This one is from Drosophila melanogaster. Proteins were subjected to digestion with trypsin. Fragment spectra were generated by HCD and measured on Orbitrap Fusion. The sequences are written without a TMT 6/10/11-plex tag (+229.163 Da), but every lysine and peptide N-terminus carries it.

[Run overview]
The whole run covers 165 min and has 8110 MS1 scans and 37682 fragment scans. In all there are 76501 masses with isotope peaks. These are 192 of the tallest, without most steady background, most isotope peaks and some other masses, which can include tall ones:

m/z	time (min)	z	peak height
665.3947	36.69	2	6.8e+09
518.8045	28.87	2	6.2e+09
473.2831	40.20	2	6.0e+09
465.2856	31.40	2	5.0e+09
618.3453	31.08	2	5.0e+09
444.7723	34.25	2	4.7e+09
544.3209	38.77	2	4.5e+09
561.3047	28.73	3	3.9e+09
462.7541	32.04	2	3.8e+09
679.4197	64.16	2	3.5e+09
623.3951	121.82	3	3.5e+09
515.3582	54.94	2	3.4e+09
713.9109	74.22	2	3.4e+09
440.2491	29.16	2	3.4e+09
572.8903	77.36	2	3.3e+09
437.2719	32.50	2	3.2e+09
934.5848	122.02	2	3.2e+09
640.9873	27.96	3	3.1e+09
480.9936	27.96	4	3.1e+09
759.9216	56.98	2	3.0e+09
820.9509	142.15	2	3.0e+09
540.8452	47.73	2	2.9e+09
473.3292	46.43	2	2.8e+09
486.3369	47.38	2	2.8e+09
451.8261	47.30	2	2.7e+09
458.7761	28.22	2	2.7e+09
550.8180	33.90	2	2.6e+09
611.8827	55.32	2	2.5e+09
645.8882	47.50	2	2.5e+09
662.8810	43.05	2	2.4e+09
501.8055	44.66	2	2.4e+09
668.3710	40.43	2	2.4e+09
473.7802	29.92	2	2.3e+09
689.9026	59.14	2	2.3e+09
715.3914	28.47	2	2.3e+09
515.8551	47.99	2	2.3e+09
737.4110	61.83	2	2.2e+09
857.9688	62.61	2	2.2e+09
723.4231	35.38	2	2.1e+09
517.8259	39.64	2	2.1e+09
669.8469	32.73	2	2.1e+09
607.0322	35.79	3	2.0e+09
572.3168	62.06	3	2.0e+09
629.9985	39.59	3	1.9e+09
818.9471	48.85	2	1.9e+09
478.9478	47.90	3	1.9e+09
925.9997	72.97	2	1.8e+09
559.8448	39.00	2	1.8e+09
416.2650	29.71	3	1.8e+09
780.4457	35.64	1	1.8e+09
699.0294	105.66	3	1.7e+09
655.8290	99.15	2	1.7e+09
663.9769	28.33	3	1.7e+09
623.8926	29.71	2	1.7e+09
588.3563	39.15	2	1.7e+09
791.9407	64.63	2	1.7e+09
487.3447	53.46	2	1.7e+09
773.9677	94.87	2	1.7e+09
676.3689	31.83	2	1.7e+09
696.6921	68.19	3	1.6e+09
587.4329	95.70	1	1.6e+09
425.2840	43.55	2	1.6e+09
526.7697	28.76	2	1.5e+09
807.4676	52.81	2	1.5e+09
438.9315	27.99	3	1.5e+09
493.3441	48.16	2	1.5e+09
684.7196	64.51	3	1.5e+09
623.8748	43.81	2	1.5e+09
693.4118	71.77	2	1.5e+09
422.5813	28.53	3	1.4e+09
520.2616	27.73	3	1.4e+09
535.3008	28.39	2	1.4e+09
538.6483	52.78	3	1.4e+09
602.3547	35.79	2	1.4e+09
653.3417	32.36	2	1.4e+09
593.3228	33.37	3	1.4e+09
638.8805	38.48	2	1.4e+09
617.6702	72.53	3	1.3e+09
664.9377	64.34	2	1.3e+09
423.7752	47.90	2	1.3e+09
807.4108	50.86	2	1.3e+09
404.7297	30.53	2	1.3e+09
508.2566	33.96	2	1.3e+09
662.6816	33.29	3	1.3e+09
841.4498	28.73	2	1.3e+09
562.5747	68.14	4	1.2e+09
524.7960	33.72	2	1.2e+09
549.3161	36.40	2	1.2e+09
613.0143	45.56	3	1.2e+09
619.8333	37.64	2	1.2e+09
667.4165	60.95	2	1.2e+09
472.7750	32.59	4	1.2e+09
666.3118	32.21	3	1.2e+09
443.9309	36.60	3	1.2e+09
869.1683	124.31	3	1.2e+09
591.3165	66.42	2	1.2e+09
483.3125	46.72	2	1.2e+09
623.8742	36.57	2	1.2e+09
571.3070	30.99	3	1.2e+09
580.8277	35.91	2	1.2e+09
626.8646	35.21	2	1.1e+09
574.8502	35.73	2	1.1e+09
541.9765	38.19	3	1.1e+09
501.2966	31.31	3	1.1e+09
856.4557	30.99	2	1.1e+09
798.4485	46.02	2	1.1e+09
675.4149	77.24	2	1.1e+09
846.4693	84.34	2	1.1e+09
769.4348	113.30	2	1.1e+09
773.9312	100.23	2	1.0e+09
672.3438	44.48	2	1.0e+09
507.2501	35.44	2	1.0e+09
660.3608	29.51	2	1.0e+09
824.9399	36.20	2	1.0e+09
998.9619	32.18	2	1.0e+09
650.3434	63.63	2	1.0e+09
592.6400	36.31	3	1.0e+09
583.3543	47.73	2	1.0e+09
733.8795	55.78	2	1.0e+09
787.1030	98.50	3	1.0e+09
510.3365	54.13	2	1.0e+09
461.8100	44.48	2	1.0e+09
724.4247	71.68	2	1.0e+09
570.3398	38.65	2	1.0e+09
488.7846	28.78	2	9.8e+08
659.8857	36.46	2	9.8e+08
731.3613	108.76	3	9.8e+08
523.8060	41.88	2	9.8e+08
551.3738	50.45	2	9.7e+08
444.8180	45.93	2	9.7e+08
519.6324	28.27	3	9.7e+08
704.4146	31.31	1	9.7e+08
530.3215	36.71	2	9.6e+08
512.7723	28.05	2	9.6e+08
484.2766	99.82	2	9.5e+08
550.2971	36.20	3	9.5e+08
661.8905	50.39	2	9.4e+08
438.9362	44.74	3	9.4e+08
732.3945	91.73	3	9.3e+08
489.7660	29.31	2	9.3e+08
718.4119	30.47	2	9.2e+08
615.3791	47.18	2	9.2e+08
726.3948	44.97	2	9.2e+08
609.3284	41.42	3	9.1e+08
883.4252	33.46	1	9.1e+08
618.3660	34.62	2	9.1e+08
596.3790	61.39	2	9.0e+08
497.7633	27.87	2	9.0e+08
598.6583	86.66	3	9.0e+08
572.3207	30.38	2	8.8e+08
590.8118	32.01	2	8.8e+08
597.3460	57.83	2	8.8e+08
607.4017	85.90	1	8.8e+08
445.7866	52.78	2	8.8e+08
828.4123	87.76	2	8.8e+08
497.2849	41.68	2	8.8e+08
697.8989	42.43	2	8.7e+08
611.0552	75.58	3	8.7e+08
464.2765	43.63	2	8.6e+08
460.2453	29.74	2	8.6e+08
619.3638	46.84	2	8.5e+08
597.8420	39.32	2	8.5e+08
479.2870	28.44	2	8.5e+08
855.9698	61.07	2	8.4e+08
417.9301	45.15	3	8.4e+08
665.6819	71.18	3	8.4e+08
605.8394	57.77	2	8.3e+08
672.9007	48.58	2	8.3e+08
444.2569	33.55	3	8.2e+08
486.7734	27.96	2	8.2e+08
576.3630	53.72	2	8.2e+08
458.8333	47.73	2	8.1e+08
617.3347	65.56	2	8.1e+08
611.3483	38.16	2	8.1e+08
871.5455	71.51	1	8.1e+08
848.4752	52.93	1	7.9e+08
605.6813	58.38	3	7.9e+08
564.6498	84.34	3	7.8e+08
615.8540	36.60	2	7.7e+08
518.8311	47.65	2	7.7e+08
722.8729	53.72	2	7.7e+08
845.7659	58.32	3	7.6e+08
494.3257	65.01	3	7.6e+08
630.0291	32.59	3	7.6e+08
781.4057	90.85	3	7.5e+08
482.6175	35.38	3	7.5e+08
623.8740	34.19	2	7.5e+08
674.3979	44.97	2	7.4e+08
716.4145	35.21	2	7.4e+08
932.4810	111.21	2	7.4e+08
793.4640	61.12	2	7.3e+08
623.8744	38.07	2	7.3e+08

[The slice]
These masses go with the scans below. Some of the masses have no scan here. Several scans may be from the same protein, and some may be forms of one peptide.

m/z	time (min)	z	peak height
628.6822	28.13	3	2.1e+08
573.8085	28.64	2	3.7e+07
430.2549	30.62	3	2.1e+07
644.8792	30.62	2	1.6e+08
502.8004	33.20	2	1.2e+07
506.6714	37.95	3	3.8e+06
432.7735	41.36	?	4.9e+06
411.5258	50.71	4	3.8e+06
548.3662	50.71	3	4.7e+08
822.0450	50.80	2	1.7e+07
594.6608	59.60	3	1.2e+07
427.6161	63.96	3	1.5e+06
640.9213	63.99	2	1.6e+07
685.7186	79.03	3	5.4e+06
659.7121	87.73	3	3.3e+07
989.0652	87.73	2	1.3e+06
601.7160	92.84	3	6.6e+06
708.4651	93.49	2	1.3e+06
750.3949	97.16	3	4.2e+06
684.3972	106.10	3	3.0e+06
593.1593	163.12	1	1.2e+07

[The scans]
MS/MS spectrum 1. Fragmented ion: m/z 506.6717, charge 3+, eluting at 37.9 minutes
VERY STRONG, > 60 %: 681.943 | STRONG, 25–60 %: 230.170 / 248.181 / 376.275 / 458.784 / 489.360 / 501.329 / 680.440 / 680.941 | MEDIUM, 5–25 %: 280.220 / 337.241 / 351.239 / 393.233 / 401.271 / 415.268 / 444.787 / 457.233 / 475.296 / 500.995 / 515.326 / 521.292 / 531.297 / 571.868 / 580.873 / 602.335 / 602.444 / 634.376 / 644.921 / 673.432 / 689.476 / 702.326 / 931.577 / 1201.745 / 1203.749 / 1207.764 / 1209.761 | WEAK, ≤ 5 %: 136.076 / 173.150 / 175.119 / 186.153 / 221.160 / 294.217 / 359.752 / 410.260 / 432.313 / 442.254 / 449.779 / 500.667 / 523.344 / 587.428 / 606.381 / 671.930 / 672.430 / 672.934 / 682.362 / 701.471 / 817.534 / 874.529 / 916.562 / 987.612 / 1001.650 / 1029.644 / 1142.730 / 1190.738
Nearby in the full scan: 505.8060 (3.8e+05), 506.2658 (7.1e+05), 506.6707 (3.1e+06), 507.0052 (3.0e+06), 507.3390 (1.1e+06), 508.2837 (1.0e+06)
Peak assignments:
y1 +K 376.275
y2 +L 489.360
y3 +I 602.444
y4 +S 689.476
y5 +Q 817.534
y6 +N 931.577
b1 +K 587.428
b1++ 294.217
b2 +N 701.471
b2++ 351.239
b3++ +Q 415.268
b4 +S 916.562
b4++ 458.784
b5 +I 1029.644
b5++ 515.326
b6 +L 1142.730
b6++ 571.868
b4-H2O++ 449.779
a5 1001.650
p-H2O+++ 500.667
p-NH3+++ 500.995
whole tag 230.170
p-NH3+++ isotope 501.329
Interpretation: KNQSILK, probability 0.99

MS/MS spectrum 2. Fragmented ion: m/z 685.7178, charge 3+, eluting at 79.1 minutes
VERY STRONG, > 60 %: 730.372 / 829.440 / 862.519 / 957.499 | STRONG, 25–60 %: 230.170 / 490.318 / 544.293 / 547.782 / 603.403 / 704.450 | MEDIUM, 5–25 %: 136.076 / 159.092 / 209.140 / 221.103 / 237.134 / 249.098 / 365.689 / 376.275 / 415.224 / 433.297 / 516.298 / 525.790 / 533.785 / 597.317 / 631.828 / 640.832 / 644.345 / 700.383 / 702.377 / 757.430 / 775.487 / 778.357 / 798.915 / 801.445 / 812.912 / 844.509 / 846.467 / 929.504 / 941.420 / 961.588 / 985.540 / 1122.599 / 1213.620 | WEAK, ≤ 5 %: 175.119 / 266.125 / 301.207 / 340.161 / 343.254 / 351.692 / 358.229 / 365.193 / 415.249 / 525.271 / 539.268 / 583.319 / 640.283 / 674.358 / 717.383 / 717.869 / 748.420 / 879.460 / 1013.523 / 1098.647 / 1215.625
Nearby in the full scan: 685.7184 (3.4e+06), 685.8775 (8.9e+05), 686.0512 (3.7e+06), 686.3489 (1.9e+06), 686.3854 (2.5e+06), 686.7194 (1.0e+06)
Peak assignments:
y1 +K 376.275
y2 +G 433.297
y3 +G 490.318
y4 +L 603.403
y5 +T 704.450
y6 +A 775.487
y7 +S 862.519
y8 +V 961.588
y9 +H 1098.647
b1 +A 301.207
b2 +N 415.249
b3 +E 544.293
b4 +W 730.372
b5 +V 829.440
b6 +Q 957.499
b7++ +H 547.782
b8++ +V 597.317
b9++ +S 640.832
y7-H2O 844.509
b7-NH3++ 539.268
b9-H2O++ 631.828
b11-H2O++ 717.869
a3 516.298
a4 702.377
a5 801.445
a6 929.504
internal HV-CO 209.140
internal HV 237.134
internal QH 266.125
internal VQH 365.193
imm(W) 159.092
whole tag 230.170
Interpretation: ANEWVQHVSATLGGK, probability 0.99

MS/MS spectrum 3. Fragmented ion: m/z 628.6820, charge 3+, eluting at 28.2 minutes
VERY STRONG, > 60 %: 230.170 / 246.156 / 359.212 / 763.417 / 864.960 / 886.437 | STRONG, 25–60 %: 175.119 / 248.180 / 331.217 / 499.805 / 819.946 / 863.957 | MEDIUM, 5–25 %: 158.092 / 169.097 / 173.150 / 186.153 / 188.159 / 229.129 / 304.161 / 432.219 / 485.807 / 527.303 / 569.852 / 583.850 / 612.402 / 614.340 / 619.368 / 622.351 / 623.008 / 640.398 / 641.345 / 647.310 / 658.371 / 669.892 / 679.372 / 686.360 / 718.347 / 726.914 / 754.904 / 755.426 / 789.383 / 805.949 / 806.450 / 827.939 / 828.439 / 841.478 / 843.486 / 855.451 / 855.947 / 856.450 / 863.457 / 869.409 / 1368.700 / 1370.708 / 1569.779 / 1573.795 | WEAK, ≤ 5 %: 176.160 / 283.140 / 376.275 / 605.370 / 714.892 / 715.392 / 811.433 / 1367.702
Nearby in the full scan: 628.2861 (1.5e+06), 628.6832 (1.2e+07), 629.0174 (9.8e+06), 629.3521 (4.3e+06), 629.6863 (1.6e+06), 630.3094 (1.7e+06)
Peak assignments:
y1 +R 175.119
y2 +A 246.156
y4 +GE 432.219
y6 +TN 647.310
y7 +A 718.347
y8 +A 789.383
y9 +P 886.437
y10++ +K 622.351
y11++ +N 679.372
y12++ +A 714.892
y13++ +P 763.417
b1 +E 359.212
b3 +PA 527.303
b4 +N 641.345
b5++ +K 499.805
b7++ +PA 583.850
b8++ +A 619.368
b9++ +T 669.892
b10++ +N 726.914
b11++ +G 755.426
b12++ +E 819.946
y1-NH3 158.092
y2-NH3 229.129
y9-NH3 869.409
y13-NH3++ 754.904
b12-NH3++ 811.433
a1 331.217
p-NH3+++ 623.008
internal PA 169.097
internal PAN 283.140
internal PANK 640.398
whole tag 230.170
y12++ isotope 715.392
Interpretation: EPANKPAATNGEAR, probability 0.99

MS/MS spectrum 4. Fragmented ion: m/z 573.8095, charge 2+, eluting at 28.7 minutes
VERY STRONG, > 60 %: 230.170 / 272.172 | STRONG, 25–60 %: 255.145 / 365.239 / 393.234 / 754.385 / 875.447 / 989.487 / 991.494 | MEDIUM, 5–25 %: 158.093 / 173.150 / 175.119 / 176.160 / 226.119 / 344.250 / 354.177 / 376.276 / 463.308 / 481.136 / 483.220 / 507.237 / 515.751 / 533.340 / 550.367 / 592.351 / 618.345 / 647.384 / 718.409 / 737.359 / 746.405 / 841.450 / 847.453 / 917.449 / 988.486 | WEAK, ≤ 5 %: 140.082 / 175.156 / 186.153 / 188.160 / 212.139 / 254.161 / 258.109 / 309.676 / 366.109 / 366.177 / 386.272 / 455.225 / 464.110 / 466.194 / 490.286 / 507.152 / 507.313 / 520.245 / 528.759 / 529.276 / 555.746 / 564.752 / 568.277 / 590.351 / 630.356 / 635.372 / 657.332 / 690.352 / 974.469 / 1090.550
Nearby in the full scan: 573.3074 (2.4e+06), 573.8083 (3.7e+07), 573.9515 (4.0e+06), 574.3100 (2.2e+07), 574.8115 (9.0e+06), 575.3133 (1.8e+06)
Peak assignments:
y1 +R 175.119
y2 +P 272.172
y4 +QE 529.276
y5 +Q 657.332
y6 +P 754.385
b1 +Y 393.234
b2 +P 490.286
b3 +Q 618.345
b4 +Q 746.405
b5 +E 875.447
y1-NH3 158.093
y2-H2O 254.161
y2-NH3 255.145
y6-NH3 737.359
a1 365.239
a3 590.351
a4 718.409
a5 847.453
internal PQ 226.119
internal QE 258.109
internal PQQ 354.177
internal PQQE 483.220
whole tag 230.170
Interpretation: YPQQEPR, probability 0.99

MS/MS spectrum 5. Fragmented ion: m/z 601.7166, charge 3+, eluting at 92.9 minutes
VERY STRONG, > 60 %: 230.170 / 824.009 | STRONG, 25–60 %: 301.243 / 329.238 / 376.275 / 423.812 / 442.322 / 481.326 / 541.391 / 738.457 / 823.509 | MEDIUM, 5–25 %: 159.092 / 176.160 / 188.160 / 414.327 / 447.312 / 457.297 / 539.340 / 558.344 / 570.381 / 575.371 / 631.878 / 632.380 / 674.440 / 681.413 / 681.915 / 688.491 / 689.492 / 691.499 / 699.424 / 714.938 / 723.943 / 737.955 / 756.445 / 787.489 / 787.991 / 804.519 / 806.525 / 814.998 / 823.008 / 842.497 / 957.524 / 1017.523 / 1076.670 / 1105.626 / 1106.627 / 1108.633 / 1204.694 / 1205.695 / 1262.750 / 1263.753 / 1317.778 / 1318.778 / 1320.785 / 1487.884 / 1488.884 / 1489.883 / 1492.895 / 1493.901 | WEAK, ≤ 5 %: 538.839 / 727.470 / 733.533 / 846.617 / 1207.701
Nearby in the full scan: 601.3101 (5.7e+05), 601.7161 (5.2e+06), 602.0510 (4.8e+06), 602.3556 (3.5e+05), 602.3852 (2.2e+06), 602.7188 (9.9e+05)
Peak assignments:
y1 +K 376.275
y2 +K 733.533
y3 +L 846.617
y3++ 423.812
y4++ +D 481.326
y5 +D 1076.670
y5++ 538.839
y6 +W 1262.750
y6++ 631.878
y7++ +V 681.413
y8++ +I 737.955
b1 +V 329.238
b2 +I 442.322
b3 +V 541.391
b4 +W 727.470
b5 +D 842.497
b6 +D 957.524
a1 301.243
a2 414.327
imm(W) 159.092
whole tag 230.170
y5++ isotope 539.340
y6++ isotope 632.380
y7++ isotope 681.915
y6 isotope 1263.753
Interpretation: VIVWDDLKK, probability 0.99

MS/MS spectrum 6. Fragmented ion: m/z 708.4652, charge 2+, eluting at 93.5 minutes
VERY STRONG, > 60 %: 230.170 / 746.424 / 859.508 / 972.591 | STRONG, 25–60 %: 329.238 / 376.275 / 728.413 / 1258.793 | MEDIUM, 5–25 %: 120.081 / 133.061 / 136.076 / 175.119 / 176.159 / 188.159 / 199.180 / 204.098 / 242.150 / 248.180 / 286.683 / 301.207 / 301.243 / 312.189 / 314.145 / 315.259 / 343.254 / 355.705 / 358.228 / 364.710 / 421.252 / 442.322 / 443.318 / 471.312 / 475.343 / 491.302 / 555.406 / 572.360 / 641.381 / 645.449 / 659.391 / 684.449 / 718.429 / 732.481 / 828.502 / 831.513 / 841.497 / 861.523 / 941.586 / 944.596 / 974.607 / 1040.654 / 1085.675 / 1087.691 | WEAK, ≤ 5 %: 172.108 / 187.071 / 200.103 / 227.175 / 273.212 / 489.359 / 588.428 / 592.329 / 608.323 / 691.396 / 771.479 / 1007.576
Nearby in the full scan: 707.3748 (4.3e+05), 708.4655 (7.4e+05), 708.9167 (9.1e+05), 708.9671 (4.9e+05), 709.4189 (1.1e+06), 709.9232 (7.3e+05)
Peak assignments:
y1 +K 376.275
y2 +V 475.343
y3 +L 588.428
y4 +G 645.449
y5 +S 732.481
y6 +E 861.523
y7 +L 974.607
y8 +L 1087.691
b1 +V 329.238
b2 +L 442.322
b3 +L 555.406
b4 +E 684.449
b5 +S 771.479
b6 +G 828.502
b7 +L 941.586
b8 +V 1040.654
y5-NH3++ 358.228
a1 301.243
whole tag 230.170
Interpretation: VLLESGLVK, probability 0.99

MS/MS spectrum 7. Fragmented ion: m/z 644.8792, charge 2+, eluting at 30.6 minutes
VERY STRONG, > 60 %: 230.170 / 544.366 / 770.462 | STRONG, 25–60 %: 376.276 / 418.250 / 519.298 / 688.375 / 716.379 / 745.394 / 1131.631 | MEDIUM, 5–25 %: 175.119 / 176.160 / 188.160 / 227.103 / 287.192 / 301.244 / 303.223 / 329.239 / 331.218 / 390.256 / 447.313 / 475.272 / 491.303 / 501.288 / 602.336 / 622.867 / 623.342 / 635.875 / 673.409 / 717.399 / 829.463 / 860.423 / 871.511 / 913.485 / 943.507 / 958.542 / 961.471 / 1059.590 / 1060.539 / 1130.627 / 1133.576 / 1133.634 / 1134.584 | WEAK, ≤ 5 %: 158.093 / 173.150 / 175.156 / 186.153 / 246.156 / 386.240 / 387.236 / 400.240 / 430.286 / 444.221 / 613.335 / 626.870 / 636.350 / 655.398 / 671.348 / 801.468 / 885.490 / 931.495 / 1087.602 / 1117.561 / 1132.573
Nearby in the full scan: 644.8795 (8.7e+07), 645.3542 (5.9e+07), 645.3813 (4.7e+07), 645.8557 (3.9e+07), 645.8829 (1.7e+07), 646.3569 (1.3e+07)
Peak assignments:
y1 +K 376.276
y2 +A 447.313
y3 +P 544.366
y4 +E 673.409
y5 +P 770.462
y6 +T 871.511
y7 +S 958.542
b1 +T 331.218
b2 +S 418.250
b3 +T 519.298
b5 +PE 745.394
b7 +PA 913.485
y2-NH3 430.286
y4-H2O 655.398
b2-H2O 400.240
b3-H2O 501.288
a1 303.223
a2 390.256
a3 491.303
a5 717.399
a7 885.490
p-H2O++ 635.875
internal PE 227.103
whole tag 230.170
Interpretation: TSTPEPAK, probability 0.99

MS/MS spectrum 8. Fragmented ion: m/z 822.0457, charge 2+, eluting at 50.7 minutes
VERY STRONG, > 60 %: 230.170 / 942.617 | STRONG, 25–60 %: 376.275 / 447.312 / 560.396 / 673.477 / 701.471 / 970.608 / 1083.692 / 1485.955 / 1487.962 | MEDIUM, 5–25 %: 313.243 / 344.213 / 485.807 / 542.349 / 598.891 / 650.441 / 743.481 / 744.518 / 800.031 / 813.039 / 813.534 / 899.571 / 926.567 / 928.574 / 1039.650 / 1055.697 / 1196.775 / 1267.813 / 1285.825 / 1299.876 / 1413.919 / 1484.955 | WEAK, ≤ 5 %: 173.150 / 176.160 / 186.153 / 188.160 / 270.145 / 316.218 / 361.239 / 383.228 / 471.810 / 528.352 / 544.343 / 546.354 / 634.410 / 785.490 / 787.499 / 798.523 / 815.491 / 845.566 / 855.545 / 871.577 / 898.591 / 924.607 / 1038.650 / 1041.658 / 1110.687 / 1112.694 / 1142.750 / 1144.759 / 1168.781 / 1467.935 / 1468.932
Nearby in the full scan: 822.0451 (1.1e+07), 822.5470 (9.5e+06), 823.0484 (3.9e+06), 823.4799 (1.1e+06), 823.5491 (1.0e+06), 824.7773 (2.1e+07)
Peak assignments:
y1 +K 376.275
y2 +A 447.312
y3 +I 560.396
y4 +I 673.477
y5 +A 744.518
y6 +T 845.566
y7 +P 942.617
y7++ 471.810
y8 +K 1299.876
y8++ 650.441
b1 +N 344.213
b2 +K 701.471
b3 +P 798.523
b4 +T 899.571
b5 +A 970.608
b5++ 485.807
b6 +I 1083.692
b6++ 542.349
b7 +I 1196.775
b7++ 598.891
b8 +A 1267.813
b8++ 634.410
y7-H2O 924.607
a1 316.218
a4 871.577
a6 1055.697
a7 1168.781
p-H2O++ 813.039
p-NH3++ 813.534
internal PTA 270.145
internal PTAI 383.228
whole tag 230.170
Interpretation: NKPTAIIAK, probability 0.99

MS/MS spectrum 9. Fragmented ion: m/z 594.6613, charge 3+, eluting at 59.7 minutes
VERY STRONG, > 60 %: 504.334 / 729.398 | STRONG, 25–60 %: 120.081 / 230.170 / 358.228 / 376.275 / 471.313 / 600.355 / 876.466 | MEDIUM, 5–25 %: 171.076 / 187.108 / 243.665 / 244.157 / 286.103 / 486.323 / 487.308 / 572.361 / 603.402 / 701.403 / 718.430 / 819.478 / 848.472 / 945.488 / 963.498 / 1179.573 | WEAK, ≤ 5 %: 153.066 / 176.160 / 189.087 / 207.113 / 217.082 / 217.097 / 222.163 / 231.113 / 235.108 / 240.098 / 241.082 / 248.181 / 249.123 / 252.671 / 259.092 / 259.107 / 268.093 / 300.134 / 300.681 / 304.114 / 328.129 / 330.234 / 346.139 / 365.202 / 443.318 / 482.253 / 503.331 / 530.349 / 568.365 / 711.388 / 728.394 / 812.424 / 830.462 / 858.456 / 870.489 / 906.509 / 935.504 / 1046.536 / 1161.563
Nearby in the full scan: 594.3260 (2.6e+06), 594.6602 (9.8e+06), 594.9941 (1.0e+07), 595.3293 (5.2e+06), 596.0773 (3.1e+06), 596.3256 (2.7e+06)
Peak assignments:
y1 +K 376.275
y2 +Q 504.334
y2++ 252.671
y3 +V 603.402
y4 +D 718.430
y5 +T 819.478
y6 +S 906.509
b1 +Q 358.228
b2 +I 471.313
b3 +E 600.355
b4 +E 729.398
b5 +F 876.466
b6 +S 963.498
b8 +TD 1179.573
y2-H2O 486.323
y2-NH3 487.308
y2-NH3++ 244.157
y4-NH3 701.403
b4-H2O 711.388
b5-H2O 858.456
b6-H2O 945.488
b7-H2O 1046.536
b8-H2O 1161.563
a1 330.234
a2 443.318
a3 572.361
a5 848.472
a6 935.504
internal ST-H2O 171.076
internal ST 189.087
internal FS-CO 207.113
internal TD 217.082
internal FS-H2O 217.097
internal FS 235.108
internal EE-H2O 241.082
internal EE 259.092
internal STD-H2O 286.103
internal STD 304.114
imm(F) 120.081
whole tag 230.170
Interpretation: QIEEFSTDVQK, probability 0.99

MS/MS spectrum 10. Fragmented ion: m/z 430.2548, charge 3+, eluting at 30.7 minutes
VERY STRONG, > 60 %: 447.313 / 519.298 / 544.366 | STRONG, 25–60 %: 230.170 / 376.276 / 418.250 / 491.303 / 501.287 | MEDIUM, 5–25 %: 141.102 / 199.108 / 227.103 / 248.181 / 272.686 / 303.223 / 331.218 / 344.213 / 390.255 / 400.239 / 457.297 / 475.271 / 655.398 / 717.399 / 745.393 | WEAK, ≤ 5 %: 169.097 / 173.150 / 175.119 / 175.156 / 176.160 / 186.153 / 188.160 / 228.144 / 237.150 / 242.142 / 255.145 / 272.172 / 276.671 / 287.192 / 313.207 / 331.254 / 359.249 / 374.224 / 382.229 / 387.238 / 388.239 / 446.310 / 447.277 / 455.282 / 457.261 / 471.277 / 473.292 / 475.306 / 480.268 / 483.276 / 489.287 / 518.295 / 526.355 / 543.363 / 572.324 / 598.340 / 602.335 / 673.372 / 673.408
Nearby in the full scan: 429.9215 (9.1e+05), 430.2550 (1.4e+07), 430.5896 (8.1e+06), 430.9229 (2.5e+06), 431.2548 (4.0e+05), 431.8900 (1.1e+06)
Same neutral mass as scan 7, in a different charge state and at about the same time. The peaks in common include scan 7's b1, b2, b3, b5, y1, y2, y3 and y4.
Peak assignments:
y1 +K 376.276
y2 +A 447.313
y3 +P 544.366
y3++ 272.686
y4 +E 673.408
b1 +T 331.218
b2 +S 418.250
b3 +T 519.298
b5 +PE 745.393
y1-NH3 359.249
y3-H2O 526.355
y4-H2O 655.398
b2-H2O 400.239
b3-H2O 501.287
b4-H2O 598.340
a1 303.223
a2 390.255
a3 491.303
a5 717.399
internal PA-CO 141.102
internal PA 169.097
internal TP 199.108
internal PE 227.103
whole tag 230.170
Interpretation: TSTPEPAK, probability 0.99

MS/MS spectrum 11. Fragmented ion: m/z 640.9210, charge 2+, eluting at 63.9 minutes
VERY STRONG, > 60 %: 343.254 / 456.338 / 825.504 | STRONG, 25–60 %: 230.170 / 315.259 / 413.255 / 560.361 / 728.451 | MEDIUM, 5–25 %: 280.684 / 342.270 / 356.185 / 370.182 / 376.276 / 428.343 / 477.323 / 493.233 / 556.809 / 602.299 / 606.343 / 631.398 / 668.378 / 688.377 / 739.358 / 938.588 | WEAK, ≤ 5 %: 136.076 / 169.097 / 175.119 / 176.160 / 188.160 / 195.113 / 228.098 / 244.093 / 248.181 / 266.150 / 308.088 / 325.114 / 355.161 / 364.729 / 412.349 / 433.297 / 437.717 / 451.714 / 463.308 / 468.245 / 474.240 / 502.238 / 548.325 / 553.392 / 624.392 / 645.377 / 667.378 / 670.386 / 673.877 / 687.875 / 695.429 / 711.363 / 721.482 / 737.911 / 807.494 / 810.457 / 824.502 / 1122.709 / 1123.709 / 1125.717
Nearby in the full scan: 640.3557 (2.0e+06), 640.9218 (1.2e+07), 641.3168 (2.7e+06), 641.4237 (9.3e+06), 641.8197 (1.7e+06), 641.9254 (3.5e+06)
Peak assignments:
y1 +K 376.276
y2 +S 463.308
y3 +P 560.361
y4 +A 631.398
y5 +P 728.451
y5++ 364.729
y6 +P 825.504
y6++ 413.255
y7 +I 938.588
b1 +I 343.254
b2 +I 456.338
b3 +P 553.392
b5 +PA 721.482
y6-H2O 807.494
a1 315.259
a2 428.343
internal PA 169.097
internal PP 195.113
internal PPA 266.150
whole tag 230.170
Interpretation: IIPPAPSK, probability 0.99

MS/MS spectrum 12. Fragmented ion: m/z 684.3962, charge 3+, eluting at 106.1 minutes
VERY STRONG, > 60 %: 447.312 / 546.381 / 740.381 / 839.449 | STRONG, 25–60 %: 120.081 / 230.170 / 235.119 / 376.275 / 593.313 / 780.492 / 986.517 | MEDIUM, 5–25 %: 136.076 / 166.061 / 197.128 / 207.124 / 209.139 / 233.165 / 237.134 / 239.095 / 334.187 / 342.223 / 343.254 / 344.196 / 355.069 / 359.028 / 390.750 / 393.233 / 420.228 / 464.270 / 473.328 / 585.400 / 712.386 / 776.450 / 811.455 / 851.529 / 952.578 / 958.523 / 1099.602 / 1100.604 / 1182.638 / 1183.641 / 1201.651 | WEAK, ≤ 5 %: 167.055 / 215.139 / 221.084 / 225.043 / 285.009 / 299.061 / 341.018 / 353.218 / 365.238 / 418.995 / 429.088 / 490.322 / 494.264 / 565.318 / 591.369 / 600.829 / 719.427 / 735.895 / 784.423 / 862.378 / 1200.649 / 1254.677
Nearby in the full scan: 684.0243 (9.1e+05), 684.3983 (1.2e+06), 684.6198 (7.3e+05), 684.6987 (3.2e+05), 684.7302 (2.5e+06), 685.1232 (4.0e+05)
Peak assignments:
y1 +K 376.275
y2 +A 447.312
y3 +V 546.381
y4++ +H 342.223
y5 +P 780.492
y5++ 390.750
y6 +A 851.529
y7 +T 952.578
b1 +Y 393.233
b2 +A 464.270
b3 +E 593.313
b4 +F 740.381
b5 +V 839.449
b6 +F 986.517
b7 +I 1099.602
b8 +T 1200.649
b8-H2O 1182.638
a1 365.238
a3 565.318
a4 712.386
a5 811.455
a6 958.523
internal IT-H2O 197.128
internal PH-CO 207.124
internal HV-CO 209.139
internal IT 215.139
internal PH 235.119
internal HV 237.134
internal PHV 334.187
imm(F) 120.081
imm(Y) 136.076
whole tag 230.170
b7 isotope 1100.604
b8-H2O isotope 1183.641
b8 isotope 1201.651
Interpretation: YAEFVFITAPHVAK, probability 0.99

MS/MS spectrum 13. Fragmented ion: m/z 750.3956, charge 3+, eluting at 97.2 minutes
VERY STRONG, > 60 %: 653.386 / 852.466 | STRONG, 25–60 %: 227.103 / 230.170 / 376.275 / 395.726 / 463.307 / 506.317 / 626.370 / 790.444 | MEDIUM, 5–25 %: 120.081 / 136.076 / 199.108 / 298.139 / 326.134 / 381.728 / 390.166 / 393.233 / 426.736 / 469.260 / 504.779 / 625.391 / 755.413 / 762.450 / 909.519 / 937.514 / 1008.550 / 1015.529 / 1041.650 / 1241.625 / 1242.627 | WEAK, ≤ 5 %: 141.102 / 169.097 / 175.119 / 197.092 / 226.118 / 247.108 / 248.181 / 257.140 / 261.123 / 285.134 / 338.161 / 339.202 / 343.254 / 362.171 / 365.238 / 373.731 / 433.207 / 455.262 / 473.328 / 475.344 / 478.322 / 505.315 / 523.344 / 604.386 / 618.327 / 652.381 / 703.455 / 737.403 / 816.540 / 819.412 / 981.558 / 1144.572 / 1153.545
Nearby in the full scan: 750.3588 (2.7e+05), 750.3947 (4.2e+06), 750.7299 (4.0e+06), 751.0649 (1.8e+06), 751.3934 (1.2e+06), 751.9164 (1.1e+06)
Peak assignments:
y1 +K 376.275
y2 +S 463.307
y3 +Y 626.370
y4 +E 755.413
y5 +P 852.466
y5++ 426.736
y6 +Y 1015.529
y7 +E 1144.572
y8 +P 1241.625
b1 +Y 393.233
b2 +L 506.317
b3 +F 653.386
b4 +H 790.444
b4++ 395.726
b5 +F 937.514
b5++ 469.260
b6 +A 1008.550
b6++ 504.779
y4-H2O 737.403
a1 365.238
a2 478.322
a3 625.391
a4 762.450
a5 909.519
internal AP-CO 141.102
internal AP 169.097
internal PE-CO 199.108
internal PE 227.103
internal FH-CO 257.140
internal YP 261.123
internal FH 285.134
internal APE 298.139
internal PEY 390.166
imm(F) 120.081
imm(Y) 136.076
whole tag 230.170
y8 isotope 1242.627
Interpretation: YLFHFAPEYPEYSK, probability 0.99

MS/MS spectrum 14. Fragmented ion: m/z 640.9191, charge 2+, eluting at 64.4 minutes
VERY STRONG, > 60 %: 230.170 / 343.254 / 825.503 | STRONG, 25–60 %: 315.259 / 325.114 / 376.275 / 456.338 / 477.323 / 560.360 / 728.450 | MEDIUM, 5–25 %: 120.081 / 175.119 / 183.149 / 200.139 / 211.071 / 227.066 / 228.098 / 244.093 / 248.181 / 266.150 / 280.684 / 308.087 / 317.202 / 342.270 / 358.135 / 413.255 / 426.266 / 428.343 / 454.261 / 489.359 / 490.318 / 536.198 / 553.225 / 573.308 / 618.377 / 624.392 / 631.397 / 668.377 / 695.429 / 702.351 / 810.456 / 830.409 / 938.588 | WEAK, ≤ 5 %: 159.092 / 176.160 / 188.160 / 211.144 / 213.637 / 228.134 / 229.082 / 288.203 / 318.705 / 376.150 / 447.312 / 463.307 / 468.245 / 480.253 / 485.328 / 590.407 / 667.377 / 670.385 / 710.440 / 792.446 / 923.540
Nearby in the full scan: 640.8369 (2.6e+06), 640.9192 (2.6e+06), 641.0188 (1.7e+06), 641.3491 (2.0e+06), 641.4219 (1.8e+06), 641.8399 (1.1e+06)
Same precursor as scan 11 and at about the same time. Shared peaks include that scan's y1, y2, y3, y4, y5, y6, y6++ and y7.
Peak assignments:
y1 +K 376.275
y2 +S 463.307
y3 +P 560.360
y4 +A 631.397
y5 +P 728.450
y6 +P 825.503
y6++ 413.255
y7 +I 938.588
b1 +I 343.254
b2 +I 456.338
y5-H2O 710.440
a1 315.259
a2 428.343
internal IP-CO 183.149
internal IP 211.144
internal PPA 266.150
whole tag 230.170
Interpretation: IIPPAPSK, probability 0.99

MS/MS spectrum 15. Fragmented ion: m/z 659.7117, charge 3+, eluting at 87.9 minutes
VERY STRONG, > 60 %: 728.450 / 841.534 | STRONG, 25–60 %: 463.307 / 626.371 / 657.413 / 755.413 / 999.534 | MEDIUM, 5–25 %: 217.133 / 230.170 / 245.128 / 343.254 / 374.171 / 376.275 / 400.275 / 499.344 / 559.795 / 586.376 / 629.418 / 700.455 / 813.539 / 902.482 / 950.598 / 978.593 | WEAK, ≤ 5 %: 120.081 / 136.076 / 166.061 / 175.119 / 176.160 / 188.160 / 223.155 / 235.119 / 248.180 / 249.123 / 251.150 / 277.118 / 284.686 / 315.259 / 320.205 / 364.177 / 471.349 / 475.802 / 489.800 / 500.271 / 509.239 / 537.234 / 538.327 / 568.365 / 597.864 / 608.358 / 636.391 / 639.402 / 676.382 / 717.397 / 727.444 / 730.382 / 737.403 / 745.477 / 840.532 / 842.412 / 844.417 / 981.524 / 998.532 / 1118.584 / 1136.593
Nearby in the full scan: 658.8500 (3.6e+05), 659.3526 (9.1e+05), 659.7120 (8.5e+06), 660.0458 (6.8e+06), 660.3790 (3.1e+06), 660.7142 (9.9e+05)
Peak assignments:
y1 +K 376.275
y2 +S 463.307
y3 +Y 626.371
y4 +E 755.413
y5 +F 902.482
y6 +P 999.534
y6++ 500.271
y7 +H 1136.593
b1 +L 343.254
b2 +G 400.275
b3 +V 499.344
b4 +S 586.376
b5 +A 657.413
b6 +A 728.450
b7 +L 841.534
b8 +H 978.593
b8++ 489.800
b9++ +P 538.327
b11++ +FE 676.382
y2-H2O++ 223.155
y3-H2O 608.358
y4-H2O 737.403
y6-H2O 981.524
y7-H2O 1118.584
y7-H2O++ 559.795
b4-H2O 568.365
b5-H2O 639.402
a1 315.259
a3 471.349
a5 629.418
a6 700.455
a7 813.539
a8 950.598
internal PF-CO 217.133
internal HP 235.119
internal PF 245.128
internal FE-CO 249.123
internal LH 251.150
internal FE 277.118
internal PFE 374.171
internal PFEY 537.234
imm(F) 120.081
imm(Y) 136.076
whole tag 230.170
Interpretation: LGVSAALHPFEYSK, probability 0.99

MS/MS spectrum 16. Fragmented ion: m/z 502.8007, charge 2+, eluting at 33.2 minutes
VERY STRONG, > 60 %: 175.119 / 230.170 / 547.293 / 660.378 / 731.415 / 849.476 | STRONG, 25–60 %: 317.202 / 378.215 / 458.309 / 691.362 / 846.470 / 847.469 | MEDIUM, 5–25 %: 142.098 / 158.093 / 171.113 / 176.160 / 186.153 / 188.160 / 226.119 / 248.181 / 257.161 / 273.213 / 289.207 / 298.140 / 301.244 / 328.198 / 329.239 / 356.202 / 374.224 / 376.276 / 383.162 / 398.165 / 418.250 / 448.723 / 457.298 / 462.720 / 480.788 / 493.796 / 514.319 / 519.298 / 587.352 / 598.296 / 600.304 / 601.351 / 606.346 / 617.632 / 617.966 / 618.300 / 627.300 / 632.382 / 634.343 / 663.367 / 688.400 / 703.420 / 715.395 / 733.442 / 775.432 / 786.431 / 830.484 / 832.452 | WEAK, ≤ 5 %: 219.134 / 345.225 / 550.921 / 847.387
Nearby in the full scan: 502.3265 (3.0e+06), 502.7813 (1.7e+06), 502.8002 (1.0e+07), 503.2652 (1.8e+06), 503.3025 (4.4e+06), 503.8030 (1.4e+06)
Peak assignments:
y1 +R 175.119
y3 +AV 345.225
y4 +L 458.309
y5 +E 587.352
y6 +T 688.400
b1 +S 317.202
b2 +T 418.250
b3 +E 547.293
b4 +L 660.378
b5 +A 731.415
b6 +V 830.484
y1-NH3 158.093
y2-NH3 257.161
y3-NH3 328.198
a1 289.207
a3 519.298
a4 632.382
a5 703.420
p-H2O++ 493.796
whole tag 230.170
Interpretation: STELAVR, probability 0.99

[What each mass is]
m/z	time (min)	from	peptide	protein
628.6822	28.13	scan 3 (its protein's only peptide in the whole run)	EPANKPAATNGEAR	GEO05313p1 (Q9VI56) (rests on one peptide)
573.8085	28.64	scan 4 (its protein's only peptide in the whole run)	YPQQEPR	Glt (rests on one peptide)
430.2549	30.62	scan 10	TSTPEPAK	sals
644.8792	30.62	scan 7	TSTPEPAK	sals
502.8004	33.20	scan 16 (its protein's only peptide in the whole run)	STELAVR	r (rests on one peptide)
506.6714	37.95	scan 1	KNQSILK	sals
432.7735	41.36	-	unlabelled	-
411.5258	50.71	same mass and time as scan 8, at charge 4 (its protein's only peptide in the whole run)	NKPTAIIAK	Tkt (rests on one peptide)
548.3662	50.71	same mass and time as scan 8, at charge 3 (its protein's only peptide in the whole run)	NKPTAIIAK	Tkt (rests on one peptide)
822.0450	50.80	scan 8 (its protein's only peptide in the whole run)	NKPTAIIAK	Tkt (rests on one peptide)
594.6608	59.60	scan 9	QIEEFSTDVQK	norpA
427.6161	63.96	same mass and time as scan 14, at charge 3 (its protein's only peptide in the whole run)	IIPPAPSK	Snx1 (rests on one peptide)
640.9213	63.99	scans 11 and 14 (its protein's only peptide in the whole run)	IIPPAPSK	Snx1 (rests on one peptide)
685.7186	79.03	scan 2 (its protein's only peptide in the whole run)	ANEWVQHVSATLGGK	AlaRS (rests on one peptide)
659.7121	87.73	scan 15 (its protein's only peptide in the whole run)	LGVSAALHPFEYSK	Mtch (rests on one peptide)
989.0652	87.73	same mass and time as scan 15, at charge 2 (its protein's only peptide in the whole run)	LGVSAALHPFEYSK	Mtch (rests on one peptide)
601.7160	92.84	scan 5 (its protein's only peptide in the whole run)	VIVWDDLKK	LD32381p (Q9VHJ2) (rests on one peptide)
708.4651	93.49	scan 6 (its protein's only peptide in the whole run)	VLLESGLVK	IP07868p (Q4V5V9) (rests on one peptide)
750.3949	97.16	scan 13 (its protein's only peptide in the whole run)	YLFHFAPEYPEYSK	Cyp4e1 (rests on one peptide)
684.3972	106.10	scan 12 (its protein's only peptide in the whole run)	YAEFVFITAPHVAK	CG5412 (rests on one peptide)
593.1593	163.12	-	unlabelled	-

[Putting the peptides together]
- Scans 1, 7 and 10: 2 peptides of Sarcomere length short, isoform B (sals, Q9VGN4). These scans cover residues 87-94 and 789-795 of its 935 residues.